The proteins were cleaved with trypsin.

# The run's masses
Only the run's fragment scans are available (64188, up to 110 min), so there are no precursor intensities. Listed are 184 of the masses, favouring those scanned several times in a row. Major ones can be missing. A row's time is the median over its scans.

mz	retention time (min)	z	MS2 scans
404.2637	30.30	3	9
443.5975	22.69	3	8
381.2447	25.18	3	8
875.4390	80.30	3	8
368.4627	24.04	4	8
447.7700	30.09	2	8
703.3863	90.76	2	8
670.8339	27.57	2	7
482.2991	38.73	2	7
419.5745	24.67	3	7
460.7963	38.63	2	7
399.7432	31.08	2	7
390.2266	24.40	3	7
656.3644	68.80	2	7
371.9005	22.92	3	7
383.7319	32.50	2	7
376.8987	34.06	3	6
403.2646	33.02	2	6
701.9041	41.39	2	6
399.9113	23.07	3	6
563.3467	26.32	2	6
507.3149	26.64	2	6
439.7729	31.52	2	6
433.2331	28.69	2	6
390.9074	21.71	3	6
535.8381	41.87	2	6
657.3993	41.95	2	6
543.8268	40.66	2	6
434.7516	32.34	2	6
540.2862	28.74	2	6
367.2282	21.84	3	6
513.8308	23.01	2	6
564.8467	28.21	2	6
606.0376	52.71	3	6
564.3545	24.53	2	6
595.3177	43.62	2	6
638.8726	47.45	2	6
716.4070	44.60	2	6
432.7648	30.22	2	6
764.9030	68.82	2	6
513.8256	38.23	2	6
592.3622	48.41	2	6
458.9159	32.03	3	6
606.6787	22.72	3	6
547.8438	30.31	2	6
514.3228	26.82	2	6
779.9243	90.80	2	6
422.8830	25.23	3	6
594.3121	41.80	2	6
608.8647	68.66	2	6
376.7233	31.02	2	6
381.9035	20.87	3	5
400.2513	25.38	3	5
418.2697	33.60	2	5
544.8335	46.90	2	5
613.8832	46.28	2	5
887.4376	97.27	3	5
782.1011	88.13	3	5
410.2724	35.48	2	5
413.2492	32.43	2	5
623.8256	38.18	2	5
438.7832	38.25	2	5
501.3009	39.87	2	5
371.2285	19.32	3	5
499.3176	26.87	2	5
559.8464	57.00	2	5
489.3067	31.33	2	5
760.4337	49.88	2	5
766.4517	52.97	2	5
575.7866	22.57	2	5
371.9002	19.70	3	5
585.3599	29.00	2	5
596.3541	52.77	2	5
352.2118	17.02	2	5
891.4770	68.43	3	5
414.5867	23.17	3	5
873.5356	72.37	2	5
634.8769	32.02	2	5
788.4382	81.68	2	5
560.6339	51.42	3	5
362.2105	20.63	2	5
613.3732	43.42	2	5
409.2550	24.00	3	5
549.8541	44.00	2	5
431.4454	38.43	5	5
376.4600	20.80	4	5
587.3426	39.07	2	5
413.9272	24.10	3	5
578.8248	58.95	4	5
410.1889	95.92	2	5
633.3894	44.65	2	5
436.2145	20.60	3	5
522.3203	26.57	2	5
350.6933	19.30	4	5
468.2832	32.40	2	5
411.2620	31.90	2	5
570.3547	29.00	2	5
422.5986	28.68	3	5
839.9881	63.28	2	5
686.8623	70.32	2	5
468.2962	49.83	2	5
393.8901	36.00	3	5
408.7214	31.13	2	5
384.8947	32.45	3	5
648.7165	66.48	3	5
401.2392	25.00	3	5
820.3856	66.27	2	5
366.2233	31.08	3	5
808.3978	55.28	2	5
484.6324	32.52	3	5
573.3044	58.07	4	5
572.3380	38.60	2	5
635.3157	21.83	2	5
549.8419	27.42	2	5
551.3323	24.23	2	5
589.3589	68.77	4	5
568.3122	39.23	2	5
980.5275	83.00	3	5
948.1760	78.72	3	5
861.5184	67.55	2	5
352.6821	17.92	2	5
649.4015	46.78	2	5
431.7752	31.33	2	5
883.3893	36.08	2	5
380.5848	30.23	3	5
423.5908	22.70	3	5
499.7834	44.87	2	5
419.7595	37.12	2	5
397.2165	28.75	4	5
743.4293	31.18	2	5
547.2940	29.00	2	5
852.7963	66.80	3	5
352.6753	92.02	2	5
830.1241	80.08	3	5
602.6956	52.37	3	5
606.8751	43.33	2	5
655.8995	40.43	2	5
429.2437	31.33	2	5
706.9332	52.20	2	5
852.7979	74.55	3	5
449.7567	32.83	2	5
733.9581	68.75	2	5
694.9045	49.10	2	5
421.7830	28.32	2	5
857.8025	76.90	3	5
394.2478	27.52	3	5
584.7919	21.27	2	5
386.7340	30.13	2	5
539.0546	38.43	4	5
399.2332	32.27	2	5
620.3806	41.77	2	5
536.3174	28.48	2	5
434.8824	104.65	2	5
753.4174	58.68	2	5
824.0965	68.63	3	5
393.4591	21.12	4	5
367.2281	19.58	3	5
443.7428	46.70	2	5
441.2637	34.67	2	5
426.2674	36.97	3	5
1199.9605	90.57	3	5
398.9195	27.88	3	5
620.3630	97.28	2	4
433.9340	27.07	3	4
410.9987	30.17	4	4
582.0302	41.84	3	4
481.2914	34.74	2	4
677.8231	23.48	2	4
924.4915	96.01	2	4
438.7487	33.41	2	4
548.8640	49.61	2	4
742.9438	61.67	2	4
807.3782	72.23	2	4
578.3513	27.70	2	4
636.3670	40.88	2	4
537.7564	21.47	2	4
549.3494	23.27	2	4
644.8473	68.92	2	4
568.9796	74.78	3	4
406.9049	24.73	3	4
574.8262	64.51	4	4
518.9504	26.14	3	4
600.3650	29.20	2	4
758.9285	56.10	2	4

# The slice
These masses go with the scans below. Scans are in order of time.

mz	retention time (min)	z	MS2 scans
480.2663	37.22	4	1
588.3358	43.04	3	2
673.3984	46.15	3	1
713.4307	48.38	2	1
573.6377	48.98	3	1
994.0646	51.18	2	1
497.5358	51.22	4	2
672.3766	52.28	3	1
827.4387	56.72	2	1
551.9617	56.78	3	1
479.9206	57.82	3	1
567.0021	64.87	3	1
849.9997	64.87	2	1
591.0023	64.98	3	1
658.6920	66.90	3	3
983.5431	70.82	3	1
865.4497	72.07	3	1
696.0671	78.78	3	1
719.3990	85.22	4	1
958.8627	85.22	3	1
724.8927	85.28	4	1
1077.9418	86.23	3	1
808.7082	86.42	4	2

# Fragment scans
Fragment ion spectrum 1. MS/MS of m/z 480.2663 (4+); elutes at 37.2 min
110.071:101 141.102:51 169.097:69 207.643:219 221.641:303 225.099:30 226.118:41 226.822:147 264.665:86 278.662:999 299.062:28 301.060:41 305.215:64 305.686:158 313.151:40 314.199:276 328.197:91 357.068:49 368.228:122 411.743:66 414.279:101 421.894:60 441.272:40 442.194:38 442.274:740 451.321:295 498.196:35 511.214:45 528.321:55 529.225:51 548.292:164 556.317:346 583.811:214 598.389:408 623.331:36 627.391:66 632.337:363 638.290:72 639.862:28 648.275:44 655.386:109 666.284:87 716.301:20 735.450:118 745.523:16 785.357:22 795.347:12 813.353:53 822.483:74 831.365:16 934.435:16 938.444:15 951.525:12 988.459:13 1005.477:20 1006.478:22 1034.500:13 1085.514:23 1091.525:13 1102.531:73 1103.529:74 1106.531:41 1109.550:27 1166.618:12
Likeliest peptide: [+304.2071]-HNVPAGSESHFK[+304.2071]
Posterior probability: 99%
Other possibilities: none
What each peak is:
- y1, 451.321
- y2, 598.389
- y3, 735.450
- y3++, 368.228
- y4, 822.483
- y4++, 411.743
- y5, 951.525
- y7++, 548.292
- y8, 1166.618
- y8++, 583.811
- y9++, 632.337
- y9+++, 421.894
- b1, 442.274
- b1++, 221.641
- b2, 556.317
- b2++, 278.662
- b3, 655.386
- b3++, 328.197
- y9-H2O++, 623.331
- a1, 414.279
- a2, 528.321
- a3, 627.391
- PA-CO internal, 141.102
- PA internal, 169.097
- SH internal, 225.099
- PAG internal, 226.118
- PAGS internal, 313.151
- PAGSE internal, 442.194
- PAGSES internal, 529.225
- imm H, 110.071
- tag ion, 305.215

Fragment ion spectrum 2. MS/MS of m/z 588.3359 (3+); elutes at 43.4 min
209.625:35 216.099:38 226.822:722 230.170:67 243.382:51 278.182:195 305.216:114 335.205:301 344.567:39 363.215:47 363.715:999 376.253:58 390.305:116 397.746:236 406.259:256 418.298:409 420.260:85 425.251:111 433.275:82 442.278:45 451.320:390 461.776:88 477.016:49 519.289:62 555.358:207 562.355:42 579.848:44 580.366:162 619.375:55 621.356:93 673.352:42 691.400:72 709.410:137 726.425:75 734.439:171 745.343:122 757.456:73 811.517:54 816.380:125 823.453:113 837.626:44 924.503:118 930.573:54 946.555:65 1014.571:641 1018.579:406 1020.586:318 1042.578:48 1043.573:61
Likeliest peptide: [+304.2071]-IHNGLTNEEK[+304.2071]
Posterior probability: 99%
Other possibilities: none
What each peak is:
- y1, 451.320
- y2, 580.366
- y3, 709.410
- y4, 823.453
- y5, 924.503
- y6++, 519.289
- y9++, 673.352
- b1, 418.298
- b2, 555.358
- b2++, 278.182
- b3++, 335.205
- b4, 726.425
- b4++, 363.715
- b5++, 420.260
- y2-H2O, 562.355
- y3-H2O, 691.400
- b6-H2O++, 461.776
- a1, 390.305
- TN internal, 216.099
- tag ion, 305.216

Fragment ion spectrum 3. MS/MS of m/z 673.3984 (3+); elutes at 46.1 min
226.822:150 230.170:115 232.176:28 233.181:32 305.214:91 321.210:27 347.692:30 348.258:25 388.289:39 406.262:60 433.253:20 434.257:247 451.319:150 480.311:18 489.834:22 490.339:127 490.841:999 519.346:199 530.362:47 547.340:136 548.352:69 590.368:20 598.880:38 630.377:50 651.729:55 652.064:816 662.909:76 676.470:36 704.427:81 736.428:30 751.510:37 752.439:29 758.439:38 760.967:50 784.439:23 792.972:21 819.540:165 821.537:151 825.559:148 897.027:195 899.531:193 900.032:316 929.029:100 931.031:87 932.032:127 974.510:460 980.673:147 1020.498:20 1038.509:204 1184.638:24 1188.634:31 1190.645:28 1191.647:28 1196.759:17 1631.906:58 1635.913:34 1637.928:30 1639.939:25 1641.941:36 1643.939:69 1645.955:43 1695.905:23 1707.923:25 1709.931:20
Likeliest peptide: [+304.2071]-EIM[+15.9949]GATDPK[+304.2071]K[+304.2071]
Posterior probability: 99%
Other possibilities: none
What each peak is:
- y1, 451.319
- y3, 980.673
- y3++, 490.841
- y4++, 548.352
- y5, 1196.759
- y5++, 598.880
- y7++, 662.909
- y8++, 736.428
- y9++, 792.972
- b1, 434.257
- b2, 547.340
- b7, 1038.509
- b9++, 784.439
- y5-NH3++, 590.368
- y8-CH4SO++, 704.427
- y9-CH4SO++, 760.967
- b3-CH4SO, 630.377
- b5-CH4SO, 758.439
- b7-CH4SO, 974.510
- b7-H2O, 1020.498
- a1, 406.262
- a2, 519.346
- precursor-CH4SO+++, 652.064
- tag ion, 305.214

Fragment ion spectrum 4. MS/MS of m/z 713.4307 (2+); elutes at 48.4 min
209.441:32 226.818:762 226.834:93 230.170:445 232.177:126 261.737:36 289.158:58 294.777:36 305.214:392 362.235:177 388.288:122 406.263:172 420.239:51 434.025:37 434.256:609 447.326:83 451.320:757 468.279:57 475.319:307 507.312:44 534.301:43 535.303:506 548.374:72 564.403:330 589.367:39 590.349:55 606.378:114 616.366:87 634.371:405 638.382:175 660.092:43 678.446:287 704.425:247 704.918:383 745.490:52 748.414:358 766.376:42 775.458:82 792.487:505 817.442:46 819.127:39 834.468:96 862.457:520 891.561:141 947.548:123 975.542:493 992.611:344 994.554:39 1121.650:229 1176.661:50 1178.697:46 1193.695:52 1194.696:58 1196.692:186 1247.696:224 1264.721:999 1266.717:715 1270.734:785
Likeliest peptide: [+304.2071]-ETVNNLK[+304.2071]
Posterior probability: 99%
Other possibilities: none
What each peak is:
- y1, 451.320
- y2, 564.403
- y3, 678.446
- y4, 792.487
- y5, 891.561
- y6, 992.611
- b1, 434.256
- b2, 535.303
- b3, 634.371
- b4, 748.414
- b5, 862.457
- b6, 975.542
- y4-NH3, 775.458
- b3-H2O, 616.366
- a1, 406.263
- a2, 507.312
- a3, 606.378
- a5, 834.468
- a6, 947.548
- precursor-H2O++, 704.425
- precursor-NH3++, 704.918
- tag ion, 305.214

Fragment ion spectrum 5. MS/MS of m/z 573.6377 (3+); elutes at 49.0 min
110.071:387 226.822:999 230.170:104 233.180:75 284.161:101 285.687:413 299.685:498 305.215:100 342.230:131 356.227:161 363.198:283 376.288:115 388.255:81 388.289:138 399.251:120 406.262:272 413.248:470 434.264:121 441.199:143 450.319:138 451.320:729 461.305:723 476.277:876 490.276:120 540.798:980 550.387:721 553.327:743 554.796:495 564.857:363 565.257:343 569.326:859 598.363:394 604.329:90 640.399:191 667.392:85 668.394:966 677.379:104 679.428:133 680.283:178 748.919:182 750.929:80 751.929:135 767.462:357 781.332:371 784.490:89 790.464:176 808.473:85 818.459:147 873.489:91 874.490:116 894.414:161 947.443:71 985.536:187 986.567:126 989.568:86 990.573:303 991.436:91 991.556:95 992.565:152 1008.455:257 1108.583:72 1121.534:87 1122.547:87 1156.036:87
Likeliest peptide: [+304.2071]-VGHLNLTDSDTSR
Posterior probability: 99%
Other possibilities: none
What each peak is:
- y3, 363.198
- y5, 565.257
- y6, 680.283
- y7, 781.332
- y8, 894.414
- y9, 1008.455
- y10, 1121.534
- b2, 461.305
- b3, 598.363
- b3++, 299.685
- b4++, 356.227
- b5++, 413.248
- y9-NH3, 991.436
- a1, 376.288
- imm H, 110.071
- tag ion, 305.215
- y10 M+1, 1122.547

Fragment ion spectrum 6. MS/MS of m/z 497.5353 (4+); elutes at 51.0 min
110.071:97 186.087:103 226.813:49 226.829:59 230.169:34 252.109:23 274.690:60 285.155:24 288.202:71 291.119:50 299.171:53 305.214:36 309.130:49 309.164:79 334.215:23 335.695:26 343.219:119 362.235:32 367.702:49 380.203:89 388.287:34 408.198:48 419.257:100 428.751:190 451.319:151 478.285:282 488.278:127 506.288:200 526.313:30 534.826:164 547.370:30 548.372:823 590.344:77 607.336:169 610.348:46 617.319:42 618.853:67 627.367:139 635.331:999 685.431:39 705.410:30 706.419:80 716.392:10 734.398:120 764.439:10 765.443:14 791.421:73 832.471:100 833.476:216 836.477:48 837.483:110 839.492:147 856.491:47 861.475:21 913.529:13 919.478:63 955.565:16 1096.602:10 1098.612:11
Likeliest peptide: [+304.2071]-GGSEVGQLVGNHPK[+304.2071]
Posterior probability: 99%
Other possibilities: none
What each peak is:
- y1, 451.319
- y2, 548.372
- y2++, 274.690
- y3, 685.431
- y3++, 343.219
- y5, 856.491
- y5++, 428.751
- y6, 955.565
- y6++, 478.285
- y7++, 534.826
- y9++, 627.367
- b1, 362.235
- b2, 419.257
- b3, 506.288
- b4, 635.331
- b5, 734.398
- b6, 791.421
- b7, 919.478
- y7-NH3++, 526.313
- y8-NH3++, 590.344
- y9-NH3++, 618.853
- b3-H2O, 488.278
- b4-H2O, 617.319
- b5-H2O, 716.392
- a4, 607.336
- GQ internal, 186.087
- NH internal, 252.109
- VGQ internal, 285.155
- GQL internal, 299.171
- GNH internal, 309.130
- VGNH internal, 408.198
- imm H, 110.071
- tag ion, 305.214

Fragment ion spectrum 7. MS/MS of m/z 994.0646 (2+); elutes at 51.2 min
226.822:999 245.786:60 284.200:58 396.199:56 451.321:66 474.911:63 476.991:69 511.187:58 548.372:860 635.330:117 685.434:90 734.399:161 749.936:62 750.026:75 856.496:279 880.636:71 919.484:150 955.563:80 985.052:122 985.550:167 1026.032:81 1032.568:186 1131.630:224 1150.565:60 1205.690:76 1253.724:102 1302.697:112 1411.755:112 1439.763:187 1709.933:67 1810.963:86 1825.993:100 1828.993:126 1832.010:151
The same neutral mass as scan 6, at another charge and at about the same time. The peaks in common include scan 6's b4, b5, b7, y1, y2, y3, y5 and y6.
Likeliest peptide: [+304.2071]-GGSEVGQLVGNHPK[+304.2071]
Posterior probability: 99%
Other possibilities: none
What each peak is:
- y1, 451.321
- y2, 548.372
- y3, 685.434
- y5, 856.496
- y6, 955.563
- y9, 1253.724
- b4, 635.330
- b5, 734.399
- b7, 919.484
- b8, 1032.568
- b9, 1131.630
- b11, 1302.697
- b12, 1439.763
- a12, 1411.755
- precursor-H2O++, 985.052
- precursor-NH3++, 985.550

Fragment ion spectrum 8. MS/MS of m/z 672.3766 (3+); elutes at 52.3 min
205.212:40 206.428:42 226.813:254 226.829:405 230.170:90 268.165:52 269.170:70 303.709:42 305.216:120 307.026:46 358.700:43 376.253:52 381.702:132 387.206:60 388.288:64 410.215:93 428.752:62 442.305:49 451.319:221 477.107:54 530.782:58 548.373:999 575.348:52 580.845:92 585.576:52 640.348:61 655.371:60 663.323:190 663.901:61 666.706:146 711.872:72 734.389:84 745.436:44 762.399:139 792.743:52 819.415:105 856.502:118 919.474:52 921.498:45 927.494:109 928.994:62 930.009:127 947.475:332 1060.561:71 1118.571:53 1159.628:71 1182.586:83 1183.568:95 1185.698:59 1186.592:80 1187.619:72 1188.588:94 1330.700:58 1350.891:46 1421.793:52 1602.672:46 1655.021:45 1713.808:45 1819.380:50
Compared with scan 7, the neutral mass is about 27.99 Da heavier. The peaks in common include that scan's y1, y2 and y5. Shifted by that mass: that scan's b4 to 663.323, b5 to 762.399, b7 to 947.475, b8 to 1060.561, b9 to 1159.628.
Likeliest peptide: [+304.2071]-GGS[+27.9949]EVGQLVGNHPK[+304.2071]
Posterior probability: 85%
Other possibilities: none
What each peak is:
- y1, 451.319
- y2, 548.373
- y5, 856.502
- y5++, 428.752
- b4, 663.323
- b5, 762.399
- b6, 819.415
- b7, 947.475
- b8, 1060.561
- b9, 1159.628
- b11, 1330.700
- b12++, 734.389
- precursor-NH3+++, 666.706
- tag ion, 305.216

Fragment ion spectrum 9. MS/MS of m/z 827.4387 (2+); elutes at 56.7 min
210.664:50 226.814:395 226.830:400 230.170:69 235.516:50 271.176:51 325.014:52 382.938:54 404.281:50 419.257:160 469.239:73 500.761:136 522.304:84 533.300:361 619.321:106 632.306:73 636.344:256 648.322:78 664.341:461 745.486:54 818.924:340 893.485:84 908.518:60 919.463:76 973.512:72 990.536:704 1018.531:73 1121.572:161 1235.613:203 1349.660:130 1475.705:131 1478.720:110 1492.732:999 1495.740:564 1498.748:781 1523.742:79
Likeliest peptide: [+304.2071]-NNMPGTVNYALR
Posterior probability: 99%
Other possibilities: none
What each peak is:
- y4, 522.304
- y5, 636.344
- y8, 893.485
- y9, 990.536
- y10, 1121.572
- y11, 1235.613
- b1, 419.257
- b2, 533.300
- b3, 664.341
- b6, 919.463
- b7, 1018.531
- y2-NH3, 271.176
- y5-NH3, 619.321
- y9-NH3, 973.512
- precursor-NH3++, 818.924
- PGTVN internal, 469.239
- PGTVNY internal, 632.306

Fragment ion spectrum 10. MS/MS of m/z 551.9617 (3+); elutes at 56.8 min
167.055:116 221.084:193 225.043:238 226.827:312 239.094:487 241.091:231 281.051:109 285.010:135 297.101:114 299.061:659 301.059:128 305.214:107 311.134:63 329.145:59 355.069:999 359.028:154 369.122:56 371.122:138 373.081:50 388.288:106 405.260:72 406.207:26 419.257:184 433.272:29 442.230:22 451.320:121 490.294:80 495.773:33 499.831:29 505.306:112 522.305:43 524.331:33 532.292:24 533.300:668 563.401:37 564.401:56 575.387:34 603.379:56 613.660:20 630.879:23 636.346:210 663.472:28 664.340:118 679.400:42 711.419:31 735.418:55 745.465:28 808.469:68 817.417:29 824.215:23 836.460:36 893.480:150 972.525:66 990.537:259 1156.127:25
The same neutral mass as scan 9, in a different charge state and at about the same time. Recurring here: scan 9's b1, b2, b3, y4, y5, y8 and y9.
Likeliest peptide: [+304.2071]-NNMPGTVNYALR
Posterior probability: 99%
Other possibilities: none
What each peak is:
- y4, 522.305
- y5, 636.346
- y6, 735.418
- y7, 836.460
- y8, 893.480
- y9, 990.537
- y9++, 495.773
- b1, 419.257
- b2, 533.300
- b3, 664.340
- y9-H2O, 972.525
- a2, 505.306
- tag ion, 305.214

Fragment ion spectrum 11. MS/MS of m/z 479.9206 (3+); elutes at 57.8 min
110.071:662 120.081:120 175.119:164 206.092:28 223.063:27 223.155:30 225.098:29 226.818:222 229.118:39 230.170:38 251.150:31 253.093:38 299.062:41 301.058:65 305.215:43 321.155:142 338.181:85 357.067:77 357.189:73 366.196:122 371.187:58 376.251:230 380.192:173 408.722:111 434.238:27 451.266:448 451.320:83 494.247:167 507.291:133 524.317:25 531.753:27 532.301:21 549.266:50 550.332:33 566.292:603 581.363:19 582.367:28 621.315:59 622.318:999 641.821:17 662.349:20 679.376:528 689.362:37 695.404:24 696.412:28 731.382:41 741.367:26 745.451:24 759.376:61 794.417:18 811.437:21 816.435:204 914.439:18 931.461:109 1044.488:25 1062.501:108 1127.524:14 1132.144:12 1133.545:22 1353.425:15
Likeliest peptide: [+304.2071]-AMDHLDLYR
Posterior probability: 99%
Other possibilities: none
What each peak is:
- y1, 175.119
- y2, 338.181
- y3, 451.266
- y4, 566.292
- y5, 679.376
- y6, 816.435
- y6++, 408.722
- y7, 931.461
- y8, 1062.501
- y8++, 531.753
- b1, 376.251
- b2, 507.291
- b3, 622.318
- b4, 759.376
- b4++, 380.192
- b6++, 494.247
- y2-NH3, 321.155
- y3-NH3, 434.238
- y4-NH3, 549.266
- y5-NH3, 662.349
- y7-NH3, 914.439
- y8-H2O, 1044.488
- b4-H2O, 741.367
- b4-H2O++, 371.187
- a4, 731.382
- HL-CO internal, 223.155
- DH-CO internal, 225.098
- LD internal, 229.118
- HL internal, 251.150
- DH internal, 253.093
- imm H, 110.071
- tag ion, 305.215

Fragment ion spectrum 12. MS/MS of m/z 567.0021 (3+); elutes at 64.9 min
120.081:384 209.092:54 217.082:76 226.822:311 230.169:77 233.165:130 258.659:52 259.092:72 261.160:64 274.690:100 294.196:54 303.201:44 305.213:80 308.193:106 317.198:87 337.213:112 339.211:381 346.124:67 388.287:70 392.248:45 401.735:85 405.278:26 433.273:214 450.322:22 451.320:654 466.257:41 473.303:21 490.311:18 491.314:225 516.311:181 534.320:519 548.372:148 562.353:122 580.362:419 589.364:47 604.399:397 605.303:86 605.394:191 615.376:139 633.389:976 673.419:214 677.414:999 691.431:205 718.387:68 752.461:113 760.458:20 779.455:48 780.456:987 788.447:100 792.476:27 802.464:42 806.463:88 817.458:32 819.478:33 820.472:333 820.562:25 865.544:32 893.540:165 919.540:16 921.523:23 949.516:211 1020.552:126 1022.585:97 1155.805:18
Likeliest peptide: [+304.2071]-QTVFIEPEK[+304.2071]
Posterior probability: 99%
Other possibilities: none
What each peak is:
- y1, 451.320
- y2, 580.362
- y3, 677.414
- y3++, 339.211
- y4, 806.463
- y5, 919.540
- b1, 433.273
- b2, 534.320
- b3, 633.389
- b4, 780.456
- b5, 893.540
- b6, 1022.585
- y2-H2O, 562.353
- y4-H2O, 788.447
- b2-H2O, 516.311
- b3-H2O, 615.376
- a1, 405.278
- a3, 605.394
- a4, 752.461
- a5, 865.544
- FI-CO internal, 233.165
- FI internal, 261.160
- imm F, 120.081
- tag ion, 305.213

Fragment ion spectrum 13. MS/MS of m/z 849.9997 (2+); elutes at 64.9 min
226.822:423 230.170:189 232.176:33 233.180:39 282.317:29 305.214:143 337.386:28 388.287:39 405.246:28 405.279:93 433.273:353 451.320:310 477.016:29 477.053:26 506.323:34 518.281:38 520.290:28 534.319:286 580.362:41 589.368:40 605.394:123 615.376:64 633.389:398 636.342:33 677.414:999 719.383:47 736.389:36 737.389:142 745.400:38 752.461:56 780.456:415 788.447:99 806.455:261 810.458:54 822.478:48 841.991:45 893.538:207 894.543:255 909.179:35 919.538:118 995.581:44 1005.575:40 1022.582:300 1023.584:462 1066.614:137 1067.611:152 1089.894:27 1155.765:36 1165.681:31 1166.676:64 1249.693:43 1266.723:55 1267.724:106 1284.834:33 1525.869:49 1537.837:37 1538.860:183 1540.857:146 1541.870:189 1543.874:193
The same neutral mass as scan 12, in a different charge state and at about the same time. The peaks in common include that scan's b4, b5, b6, y1, y2, y3, y4 and y5.
Likeliest peptide: [+304.2071]-QTVFIEPEK[+304.2071]
Posterior probability: 99%
Other possibilities: none
What each peak is:
- y1, 451.320
- y2, 580.362
- y3, 677.414
- y4, 806.455
- y5, 919.538
- y6, 1066.614
- y7, 1165.681
- y8, 1266.723
- b1, 433.273
- b2, 534.319
- b3, 633.389
- b4, 780.456
- b5, 893.538
- b6, 1022.582
- y4-H2O, 788.447
- y8-NH3, 1249.693
- b3-H2O, 615.376
- a1, 405.279
- a2, 506.323
- a3, 605.394
- a4, 752.461
- tag ion, 305.214
- y6 M+1, 1067.611

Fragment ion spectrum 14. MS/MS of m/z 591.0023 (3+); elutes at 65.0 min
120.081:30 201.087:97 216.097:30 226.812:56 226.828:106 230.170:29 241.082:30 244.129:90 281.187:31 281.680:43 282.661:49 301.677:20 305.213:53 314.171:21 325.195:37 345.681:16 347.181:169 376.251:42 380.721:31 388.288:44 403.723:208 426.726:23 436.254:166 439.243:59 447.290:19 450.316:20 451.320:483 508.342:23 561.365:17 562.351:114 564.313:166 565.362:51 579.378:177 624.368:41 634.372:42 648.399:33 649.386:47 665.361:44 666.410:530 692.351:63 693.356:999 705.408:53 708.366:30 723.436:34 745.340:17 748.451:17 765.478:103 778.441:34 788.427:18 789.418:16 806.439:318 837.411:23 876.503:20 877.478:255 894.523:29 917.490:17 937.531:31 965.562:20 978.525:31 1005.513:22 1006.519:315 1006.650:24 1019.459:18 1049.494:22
Likeliest peptide: [+304.2071]-MQELAQ[+0.9840]VSQK[+304.2071]
Posterior probability: 99%
Other possibilities: none
What each peak is:
- y1, 451.320
- y2, 579.378
- y3, 666.410
- y4, 765.478
- y5, 894.523
- y6, 965.562
- b1, 436.254
- b2, 564.313
- b3, 693.356
- b4, 806.439
- b5, 877.478
- b6, 1006.519
- y2-H2O, 561.365
- y2-NH3, 562.351
- y2-NH3++, 281.680
- y3-H2O, 648.399
- y3-NH3, 649.386
- y3-NH3++, 325.195
- y4-NH3, 748.451
- y5-H2O, 876.503
- b4-H2O, 788.427
- b4-NH3, 789.418
- a3, 665.361
- a4, 778.441
- a6, 978.525
- AQ[+0.9840] internal, 201.087
- SQ internal, 216.097
- ELA internal, 314.171
- tag ion, 305.213

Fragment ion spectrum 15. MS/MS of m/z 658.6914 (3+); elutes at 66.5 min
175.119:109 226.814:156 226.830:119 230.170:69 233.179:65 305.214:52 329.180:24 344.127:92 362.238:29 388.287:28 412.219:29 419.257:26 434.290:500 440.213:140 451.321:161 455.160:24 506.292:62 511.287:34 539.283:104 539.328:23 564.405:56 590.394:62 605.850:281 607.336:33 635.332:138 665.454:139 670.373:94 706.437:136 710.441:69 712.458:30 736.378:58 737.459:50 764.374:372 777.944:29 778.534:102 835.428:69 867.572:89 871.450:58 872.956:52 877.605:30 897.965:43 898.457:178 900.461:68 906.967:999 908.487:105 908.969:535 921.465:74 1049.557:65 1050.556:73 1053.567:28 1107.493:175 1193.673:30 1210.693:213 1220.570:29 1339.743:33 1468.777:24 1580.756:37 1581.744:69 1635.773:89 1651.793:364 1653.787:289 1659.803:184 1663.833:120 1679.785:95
Likeliest peptide: [+304.2071]-GGSEEPMDLFK[+304.2071]R
Posterior probability: 99%
Other possibilities: none
What each peak is:
- y1, 175.119
- y4, 867.572
- y4++, 434.290
- y7, 1210.693
- y7++, 605.850
- y8, 1339.743
- y8++, 670.373
- y9, 1468.777
- b1, 362.238
- b2, 419.257
- b3, 506.292
- b4, 635.332
- b5, 764.374
- b8, 1107.493
- b9, 1220.570
- y2-NH3, 590.394
- y3-NH3, 737.459
- y7-NH3, 1193.673
- a4, 607.336
- a5, 736.378
- PMD internal, 344.127
- tag ion, 305.214

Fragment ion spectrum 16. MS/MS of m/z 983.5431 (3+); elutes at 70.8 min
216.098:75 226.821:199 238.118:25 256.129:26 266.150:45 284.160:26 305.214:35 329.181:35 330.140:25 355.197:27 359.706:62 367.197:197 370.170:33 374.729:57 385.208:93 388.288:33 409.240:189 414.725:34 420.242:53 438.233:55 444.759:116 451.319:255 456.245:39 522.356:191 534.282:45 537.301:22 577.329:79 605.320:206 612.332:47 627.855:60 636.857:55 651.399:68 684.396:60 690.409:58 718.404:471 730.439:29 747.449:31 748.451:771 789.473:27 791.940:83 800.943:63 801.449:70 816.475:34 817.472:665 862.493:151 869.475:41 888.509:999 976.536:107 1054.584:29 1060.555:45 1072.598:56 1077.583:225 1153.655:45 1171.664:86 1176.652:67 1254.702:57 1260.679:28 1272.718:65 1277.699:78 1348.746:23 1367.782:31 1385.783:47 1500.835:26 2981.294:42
Likeliest peptide: [+304.2071]-DNAIVAPSVTLNTATVTNNPEAK[+304.2071]
Posterior probability: 99%
Other possibilities: none
What each peak is:
- y1, 451.319
- y2, 522.356
- y3, 651.399
- y4, 748.451
- y4++, 374.729
- y5, 862.493
- y6, 976.536
- y7, 1077.583
- y8, 1176.652
- y9, 1277.699
- y10, 1348.746
- b1, 420.242
- b2, 534.282
- b3, 605.320
- b4, 718.404
- b5, 817.472
- b6, 888.509
- b8, 1072.598
- b9, 1171.664
- b10, 1272.718
- b11, 1385.783
- y4-H2O, 730.439
- y7-NH3, 1060.555
- y9-NH3, 1260.679
- b8-H2O, 1054.584
- b9-H2O, 1153.655
- b10-H2O, 1254.702
- b11-H2O, 1367.782
- a3, 577.329
- a4, 690.409
- a5, 789.473
- NT internal, 216.098
- APS-H2O internal, 238.118
- APS internal, 256.129
- PSV-H2O internal, 266.150
- PSV internal, 284.160
- TLN internal, 329.181
- TNN internal, 330.140
- VAPS internal, 355.197
- PSVT internal, 385.208
- PSVTLN internal, 612.332
- tag ion, 305.214

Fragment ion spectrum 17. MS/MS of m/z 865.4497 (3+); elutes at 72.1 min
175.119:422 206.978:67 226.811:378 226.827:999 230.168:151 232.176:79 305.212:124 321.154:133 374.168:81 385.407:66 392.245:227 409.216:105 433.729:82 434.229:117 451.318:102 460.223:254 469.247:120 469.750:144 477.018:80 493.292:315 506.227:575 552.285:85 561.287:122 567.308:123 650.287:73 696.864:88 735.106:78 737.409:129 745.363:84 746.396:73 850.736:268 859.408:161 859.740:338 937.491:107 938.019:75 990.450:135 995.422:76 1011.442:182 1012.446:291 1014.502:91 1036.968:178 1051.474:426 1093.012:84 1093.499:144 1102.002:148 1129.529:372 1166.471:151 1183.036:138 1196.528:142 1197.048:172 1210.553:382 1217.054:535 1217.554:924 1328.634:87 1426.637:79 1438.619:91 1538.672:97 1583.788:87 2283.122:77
Likeliest peptide: [+304.2071]-FDYDK[+304.2071]DVISSLQDNNGR
Posterior probability: 90%
Other possibilities: none
What each peak is:
- y1, 175.119
- y4, 460.223
- y9, 990.450
- y10++, 552.285
- y15++, 1014.502
- b2, 567.308
- b6++, 696.864
- b7++, 746.396
- b7-H2O++, 737.409
- b11-H2O++, 937.491
- b11-NH3++, 938.019
- tag ion, 305.212

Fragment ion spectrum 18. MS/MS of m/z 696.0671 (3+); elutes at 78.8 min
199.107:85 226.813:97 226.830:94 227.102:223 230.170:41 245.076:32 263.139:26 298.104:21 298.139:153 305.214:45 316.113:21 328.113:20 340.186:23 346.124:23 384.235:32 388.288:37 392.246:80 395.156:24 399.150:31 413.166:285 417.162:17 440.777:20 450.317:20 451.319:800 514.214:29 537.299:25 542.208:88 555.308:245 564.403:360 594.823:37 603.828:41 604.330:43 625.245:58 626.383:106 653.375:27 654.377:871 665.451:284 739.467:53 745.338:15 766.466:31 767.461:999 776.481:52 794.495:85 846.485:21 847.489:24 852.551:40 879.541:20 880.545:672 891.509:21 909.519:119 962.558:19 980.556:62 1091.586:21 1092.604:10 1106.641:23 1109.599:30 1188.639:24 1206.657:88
Likeliest peptide: [+304.2071]-SYVILPEADETLK[+304.2071]
Posterior probability: 99%
Other possibilities: none
What each peak is:
- y1, 451.319
- y2, 564.403
- y3, 665.451
- y4, 794.495
- y5, 909.519
- y6, 980.556
- y7, 1109.599
- y8, 1206.657
- y8++, 603.828
- b1, 392.246
- b2, 555.308
- b3, 654.377
- b4, 767.461
- b5, 880.545
- b7, 1106.641
- y4-H2O, 776.481
- y5-H2O, 891.509
- y7-H2O, 1091.586
- y8-H2O, 1188.639
- y8-H2O++, 594.823
- b2-H2O, 537.299
- a3, 626.383
- a4, 739.467
- a5, 852.551
- PE-CO internal, 199.107
- PE internal, 227.102
- DE internal, 245.076
- YV internal, 263.139
- EAD-H2O internal, 298.104
- PEA internal, 298.139
- EAD internal, 316.113
- DET-H2O internal, 328.113
- LPE internal, 340.186
- DET internal, 346.124
- PEAD internal, 413.166
- ADET internal, 417.162
- PEADE internal, 542.208
- tag ion, 305.214
- y8++ M+1, 604.330

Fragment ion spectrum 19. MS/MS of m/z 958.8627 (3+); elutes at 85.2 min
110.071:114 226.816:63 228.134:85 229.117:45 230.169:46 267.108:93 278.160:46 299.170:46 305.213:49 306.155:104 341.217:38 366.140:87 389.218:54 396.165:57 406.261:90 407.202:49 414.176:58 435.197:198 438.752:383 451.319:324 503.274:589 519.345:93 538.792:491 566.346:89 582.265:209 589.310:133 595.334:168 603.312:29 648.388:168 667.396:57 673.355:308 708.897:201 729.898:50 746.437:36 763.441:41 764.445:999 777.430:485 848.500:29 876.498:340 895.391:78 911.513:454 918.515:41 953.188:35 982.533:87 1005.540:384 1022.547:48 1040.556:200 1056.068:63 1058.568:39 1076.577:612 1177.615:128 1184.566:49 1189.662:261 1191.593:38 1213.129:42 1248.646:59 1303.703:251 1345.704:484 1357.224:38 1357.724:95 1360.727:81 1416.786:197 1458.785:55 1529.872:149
Likeliest peptide: [+304.2071]-TLEEVEAINLLPAHEFPTDK[+304.2071]
Posterior probability: 99%
Other possibilities: none
What each peak is:
- y1, 451.319
- y2, 566.346
- y3, 667.396
- y4, 764.445
- y5, 911.513
- y6, 1040.556
- y7, 1177.615
- y7++, 589.310
- y8, 1248.646
- y9, 1345.704
- y9++, 673.355
- y10, 1458.785
- y10++, 729.898
- b1, 406.261
- b2, 519.345
- b3, 648.388
- b4, 777.430
- b5, 876.498
- b6, 1005.540
- b7, 1076.577
- b8, 1189.662
- b9, 1303.703
- b10, 1416.786
- b11, 1529.872
- b15++, 982.533
- b16++, 1056.068
- y4-H2O, 746.437
- y6-H2O, 1022.547
- b7-H2O, 1058.568
- a5, 848.500
- precursor-NH3+++, 953.188
- IN internal, 228.134
- EV internal, 229.117
- HE internal, 267.108
- AIN internal, 299.170
- PAH internal, 306.155
- INL internal, 341.217
- HEF-H2O internal, 396.165
- HEF internal, 414.176
- PAHE internal, 435.197
- PAHEF internal, 582.265
- imm H, 110.071
- tag ion, 305.213

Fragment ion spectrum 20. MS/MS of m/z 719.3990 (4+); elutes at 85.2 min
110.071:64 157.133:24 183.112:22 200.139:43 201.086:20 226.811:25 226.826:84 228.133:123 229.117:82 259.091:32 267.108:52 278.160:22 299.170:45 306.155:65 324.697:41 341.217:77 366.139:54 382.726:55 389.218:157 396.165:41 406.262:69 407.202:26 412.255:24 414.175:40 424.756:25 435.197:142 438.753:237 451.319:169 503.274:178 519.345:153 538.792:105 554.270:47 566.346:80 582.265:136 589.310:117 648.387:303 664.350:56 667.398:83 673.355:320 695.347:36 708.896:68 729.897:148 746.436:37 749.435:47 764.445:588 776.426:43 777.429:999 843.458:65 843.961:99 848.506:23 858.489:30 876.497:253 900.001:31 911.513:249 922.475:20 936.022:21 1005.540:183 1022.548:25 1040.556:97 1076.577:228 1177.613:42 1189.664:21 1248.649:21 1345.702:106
Same neutral mass as scan 19, in a different charge state and at about the same time. Shared peaks include that scan's y5, y6, y7, y7++, y8, y9, y9++ and y10++.
Likeliest peptide: [+304.2071]-TLEEVEAINLLPAHEFPTDK[+304.2071]
Posterior probability: 99%
Other possibilities: none
What each peak is:
- y1, 451.319
- y2, 566.346
- y3, 667.398
- y4, 764.445
- y4++, 382.726
- y5, 911.513
- y6, 1040.556
- y7, 1177.613
- y7++, 589.310
- y8, 1248.649
- y9, 1345.702
- y9++, 673.355
- y10++, 729.897
- y12++, 843.458
- y13++, 900.001
- b1, 406.262
- b2, 519.345
- b3, 648.387
- b4, 777.429
- b5, 876.497
- b6, 1005.540
- b7, 1076.577
- b8, 1189.664
- y4-H2O, 746.436
- y6-H2O, 1022.548
- y9-H2O++, 664.350
- b5-H2O, 858.489
- a4, 749.435
- a5, 848.506
- IN-CO internal, 200.139
- EA internal, 201.086
- IN internal, 228.133
- EV internal, 229.117
- EE internal, 259.091
- HE internal, 267.108
- AIN internal, 299.170
- PAH internal, 306.155
- INL internal, 341.217
- HEF-H2O internal, 396.165
- AINL internal, 412.255
- HEF internal, 414.175
- PAHE internal, 435.197
- PAHEF internal, 582.265
- imm H, 110.071
- y12++ M+1, 843.961

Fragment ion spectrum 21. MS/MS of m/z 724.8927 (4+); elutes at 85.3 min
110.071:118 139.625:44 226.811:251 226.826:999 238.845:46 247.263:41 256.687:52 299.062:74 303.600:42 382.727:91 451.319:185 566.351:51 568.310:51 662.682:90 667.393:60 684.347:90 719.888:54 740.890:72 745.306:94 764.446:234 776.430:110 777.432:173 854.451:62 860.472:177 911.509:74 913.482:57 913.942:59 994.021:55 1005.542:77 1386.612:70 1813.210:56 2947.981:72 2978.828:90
Against scan 20, the neutral mass is about 21.97 Da heavier. Recurring here: that scan's b4, b6, y1, y2, y3, y4, y4++ and y5. Shifted by that mass, divided by the ion's charge: that scan's y9++ to 684.347, y10++ to 740.890, y12++ to 854.451.
Likeliest peptide: [+304.2071]-TLEEVEAINLLPAHEFPTDK[+304.2071] with a sodium ion in place of a proton (+21.982 Da) (unlocalised)
Posterior probability: 90%
Other possibilities: none
What each peak is:
- y1, 451.319
- y2, 566.351
- y3, 667.393
- y4, 764.446
- y4++, 382.727
- y5, 911.509
- y9++, 684.347
- y10++, 740.890
- y12++, 854.451
- b4, 777.432
- b6, 1005.542
- imm H, 110.071

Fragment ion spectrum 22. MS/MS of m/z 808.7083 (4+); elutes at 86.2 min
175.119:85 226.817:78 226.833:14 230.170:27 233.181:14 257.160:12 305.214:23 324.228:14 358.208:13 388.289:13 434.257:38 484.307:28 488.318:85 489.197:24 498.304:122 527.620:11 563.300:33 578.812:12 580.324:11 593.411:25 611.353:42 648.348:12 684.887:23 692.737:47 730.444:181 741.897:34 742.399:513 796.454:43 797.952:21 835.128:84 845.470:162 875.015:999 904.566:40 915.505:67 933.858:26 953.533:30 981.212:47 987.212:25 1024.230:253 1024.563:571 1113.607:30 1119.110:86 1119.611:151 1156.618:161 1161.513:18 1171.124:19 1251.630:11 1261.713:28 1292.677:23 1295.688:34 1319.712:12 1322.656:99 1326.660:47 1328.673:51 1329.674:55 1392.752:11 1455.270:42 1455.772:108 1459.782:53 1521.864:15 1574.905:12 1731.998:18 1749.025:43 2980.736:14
Likeliest peptide: [+304.2071]-EEK[+304.2071]PEFDPILLRPVDDLELTVR
Posterior probability: 99%
Other possibilities: none
What each peak is:
- y1, 175.119
- y4, 488.318
- y6, 730.444
- y7, 845.470
- y10, 1156.618
- y10++, 578.812
- y15, 1749.025
- y15++, 875.015
- y19++, 1119.110
- b1, 434.257
- b2, 563.300
- b3++, 498.304
- b5++, 611.353
- b6++, 684.887
- b7++, 742.399
- b12+++, 692.737
- b15+++, 796.454
- b18+++, 915.505
- y2-NH3, 257.160
- y3-NH3, 358.208
- y11-NH3, 1295.688
- y11-NH3++, 648.348
- y13-NH3, 1521.864
- y15-NH3, 1731.998
- PIL internal, 324.228
- PEFD internal, 489.197
- PILLR internal, 593.411
- tag ion, 305.214
- y19++ M+1, 1119.611

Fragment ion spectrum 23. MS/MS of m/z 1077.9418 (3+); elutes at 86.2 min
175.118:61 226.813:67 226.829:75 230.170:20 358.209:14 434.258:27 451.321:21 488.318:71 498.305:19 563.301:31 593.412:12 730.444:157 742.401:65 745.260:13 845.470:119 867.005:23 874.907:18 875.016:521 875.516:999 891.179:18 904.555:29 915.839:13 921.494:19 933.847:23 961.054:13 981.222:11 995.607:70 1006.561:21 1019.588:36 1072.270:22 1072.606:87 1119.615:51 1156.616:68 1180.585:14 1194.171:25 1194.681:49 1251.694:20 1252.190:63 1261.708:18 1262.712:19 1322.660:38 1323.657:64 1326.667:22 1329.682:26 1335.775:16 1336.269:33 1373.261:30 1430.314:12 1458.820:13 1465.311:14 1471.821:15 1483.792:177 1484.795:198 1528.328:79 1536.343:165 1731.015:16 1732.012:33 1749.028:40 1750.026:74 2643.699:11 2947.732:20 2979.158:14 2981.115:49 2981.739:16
Same neutral mass as scan 22, at another charge and at about the same time. The peaks in common include that scan's b7++, y1, y4, y6, y7, y10, y15 and y15++.
Likeliest peptide: [+304.2071]-EEK[+304.2071]PEFDPILLRPVDDLELTVR
Posterior probability: 90%
Other possibilities: none
What each peak is:
- y1, 175.118
- y4, 488.318
- y6, 730.444
- y7, 845.470
- y10, 1156.616
- y15, 1749.028
- y15++, 875.016
- b1, 434.258
- b2, 563.301
- b3, 995.607
- b3++, 498.305
- b7, 1483.792
- b7++, 742.401
- b15++, 1194.171
- b16++, 1251.694
- y3-NH3, 358.209
- y15-H2O, 1731.015
- y15-NH3, 1732.012
- precursor-NH3+++, 1072.270
- PILLR internal, 593.412
- y15++ M+1, 875.516
- b15++ M+1, 1194.681
- b7 M+1, 1484.795
- y15 M+1, 1750.026

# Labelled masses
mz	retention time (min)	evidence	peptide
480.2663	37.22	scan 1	[+304.2071]-HNVPAGSESHFK[+304.2071]
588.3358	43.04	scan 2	[+304.2071]-IHNGLTNEEK[+304.2071]
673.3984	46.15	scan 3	[+304.2071]-EIM[+15.9949]GATDPK[+304.2071]K[+304.2071]
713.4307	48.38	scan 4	[+304.2071]-ETVNNLK[+304.2071]
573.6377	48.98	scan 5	[+304.2071]-VGHLNLTDSDTSR
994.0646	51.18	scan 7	[+304.2071]-GGSEVGQLVGNHPK[+304.2071]
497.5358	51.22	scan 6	[+304.2071]-GGSEVGQLVGNHPK[+304.2071]
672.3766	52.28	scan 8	[+304.2071]-GGS[+27.9949]EVGQLVGNHPK[+304.2071]
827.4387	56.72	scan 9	[+304.2071]-NNMPGTVNYALR
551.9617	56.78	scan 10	[+304.2071]-NNMPGTVNYALR
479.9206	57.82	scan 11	[+304.2071]-AMDHLDLYR
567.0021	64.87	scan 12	[+304.2071]-QTVFIEPEK[+304.2071]
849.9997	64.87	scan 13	[+304.2071]-QTVFIEPEK[+304.2071]
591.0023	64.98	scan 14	[+304.2071]-MQELAQ[+0.9840]VSQK[+304.2071]
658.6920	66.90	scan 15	[+304.2071]-GGSEEPMDLFK[+304.2071]R
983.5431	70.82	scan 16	[+304.2071]-DNAIVAPSVTLNTATVTNNPEAK[+304.2071]
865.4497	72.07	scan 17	[+304.2071]-FDYDK[+304.2071]DVISSLQDNNGR
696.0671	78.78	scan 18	[+304.2071]-SYVILPEADETLK[+304.2071]
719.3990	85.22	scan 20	[+304.2071]-TLEEVEAINLLPAHEFPTDK[+304.2071]
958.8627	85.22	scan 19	[+304.2071]-TLEEVEAINLLPAHEFPTDK[+304.2071]
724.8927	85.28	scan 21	[+304.2071]-TLEEVEAINLLPAHEFPTDK[+304.2071] and a sodium ion in place of a proton (+21.982 Da), position not fixed by the fragments
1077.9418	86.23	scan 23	[+304.2071]-EEK[+304.2071]PEFDPILLRPVDDLELTVR
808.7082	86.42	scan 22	[+304.2071]-EEK[+304.2071]PEFDPILLRPVDDLELTVR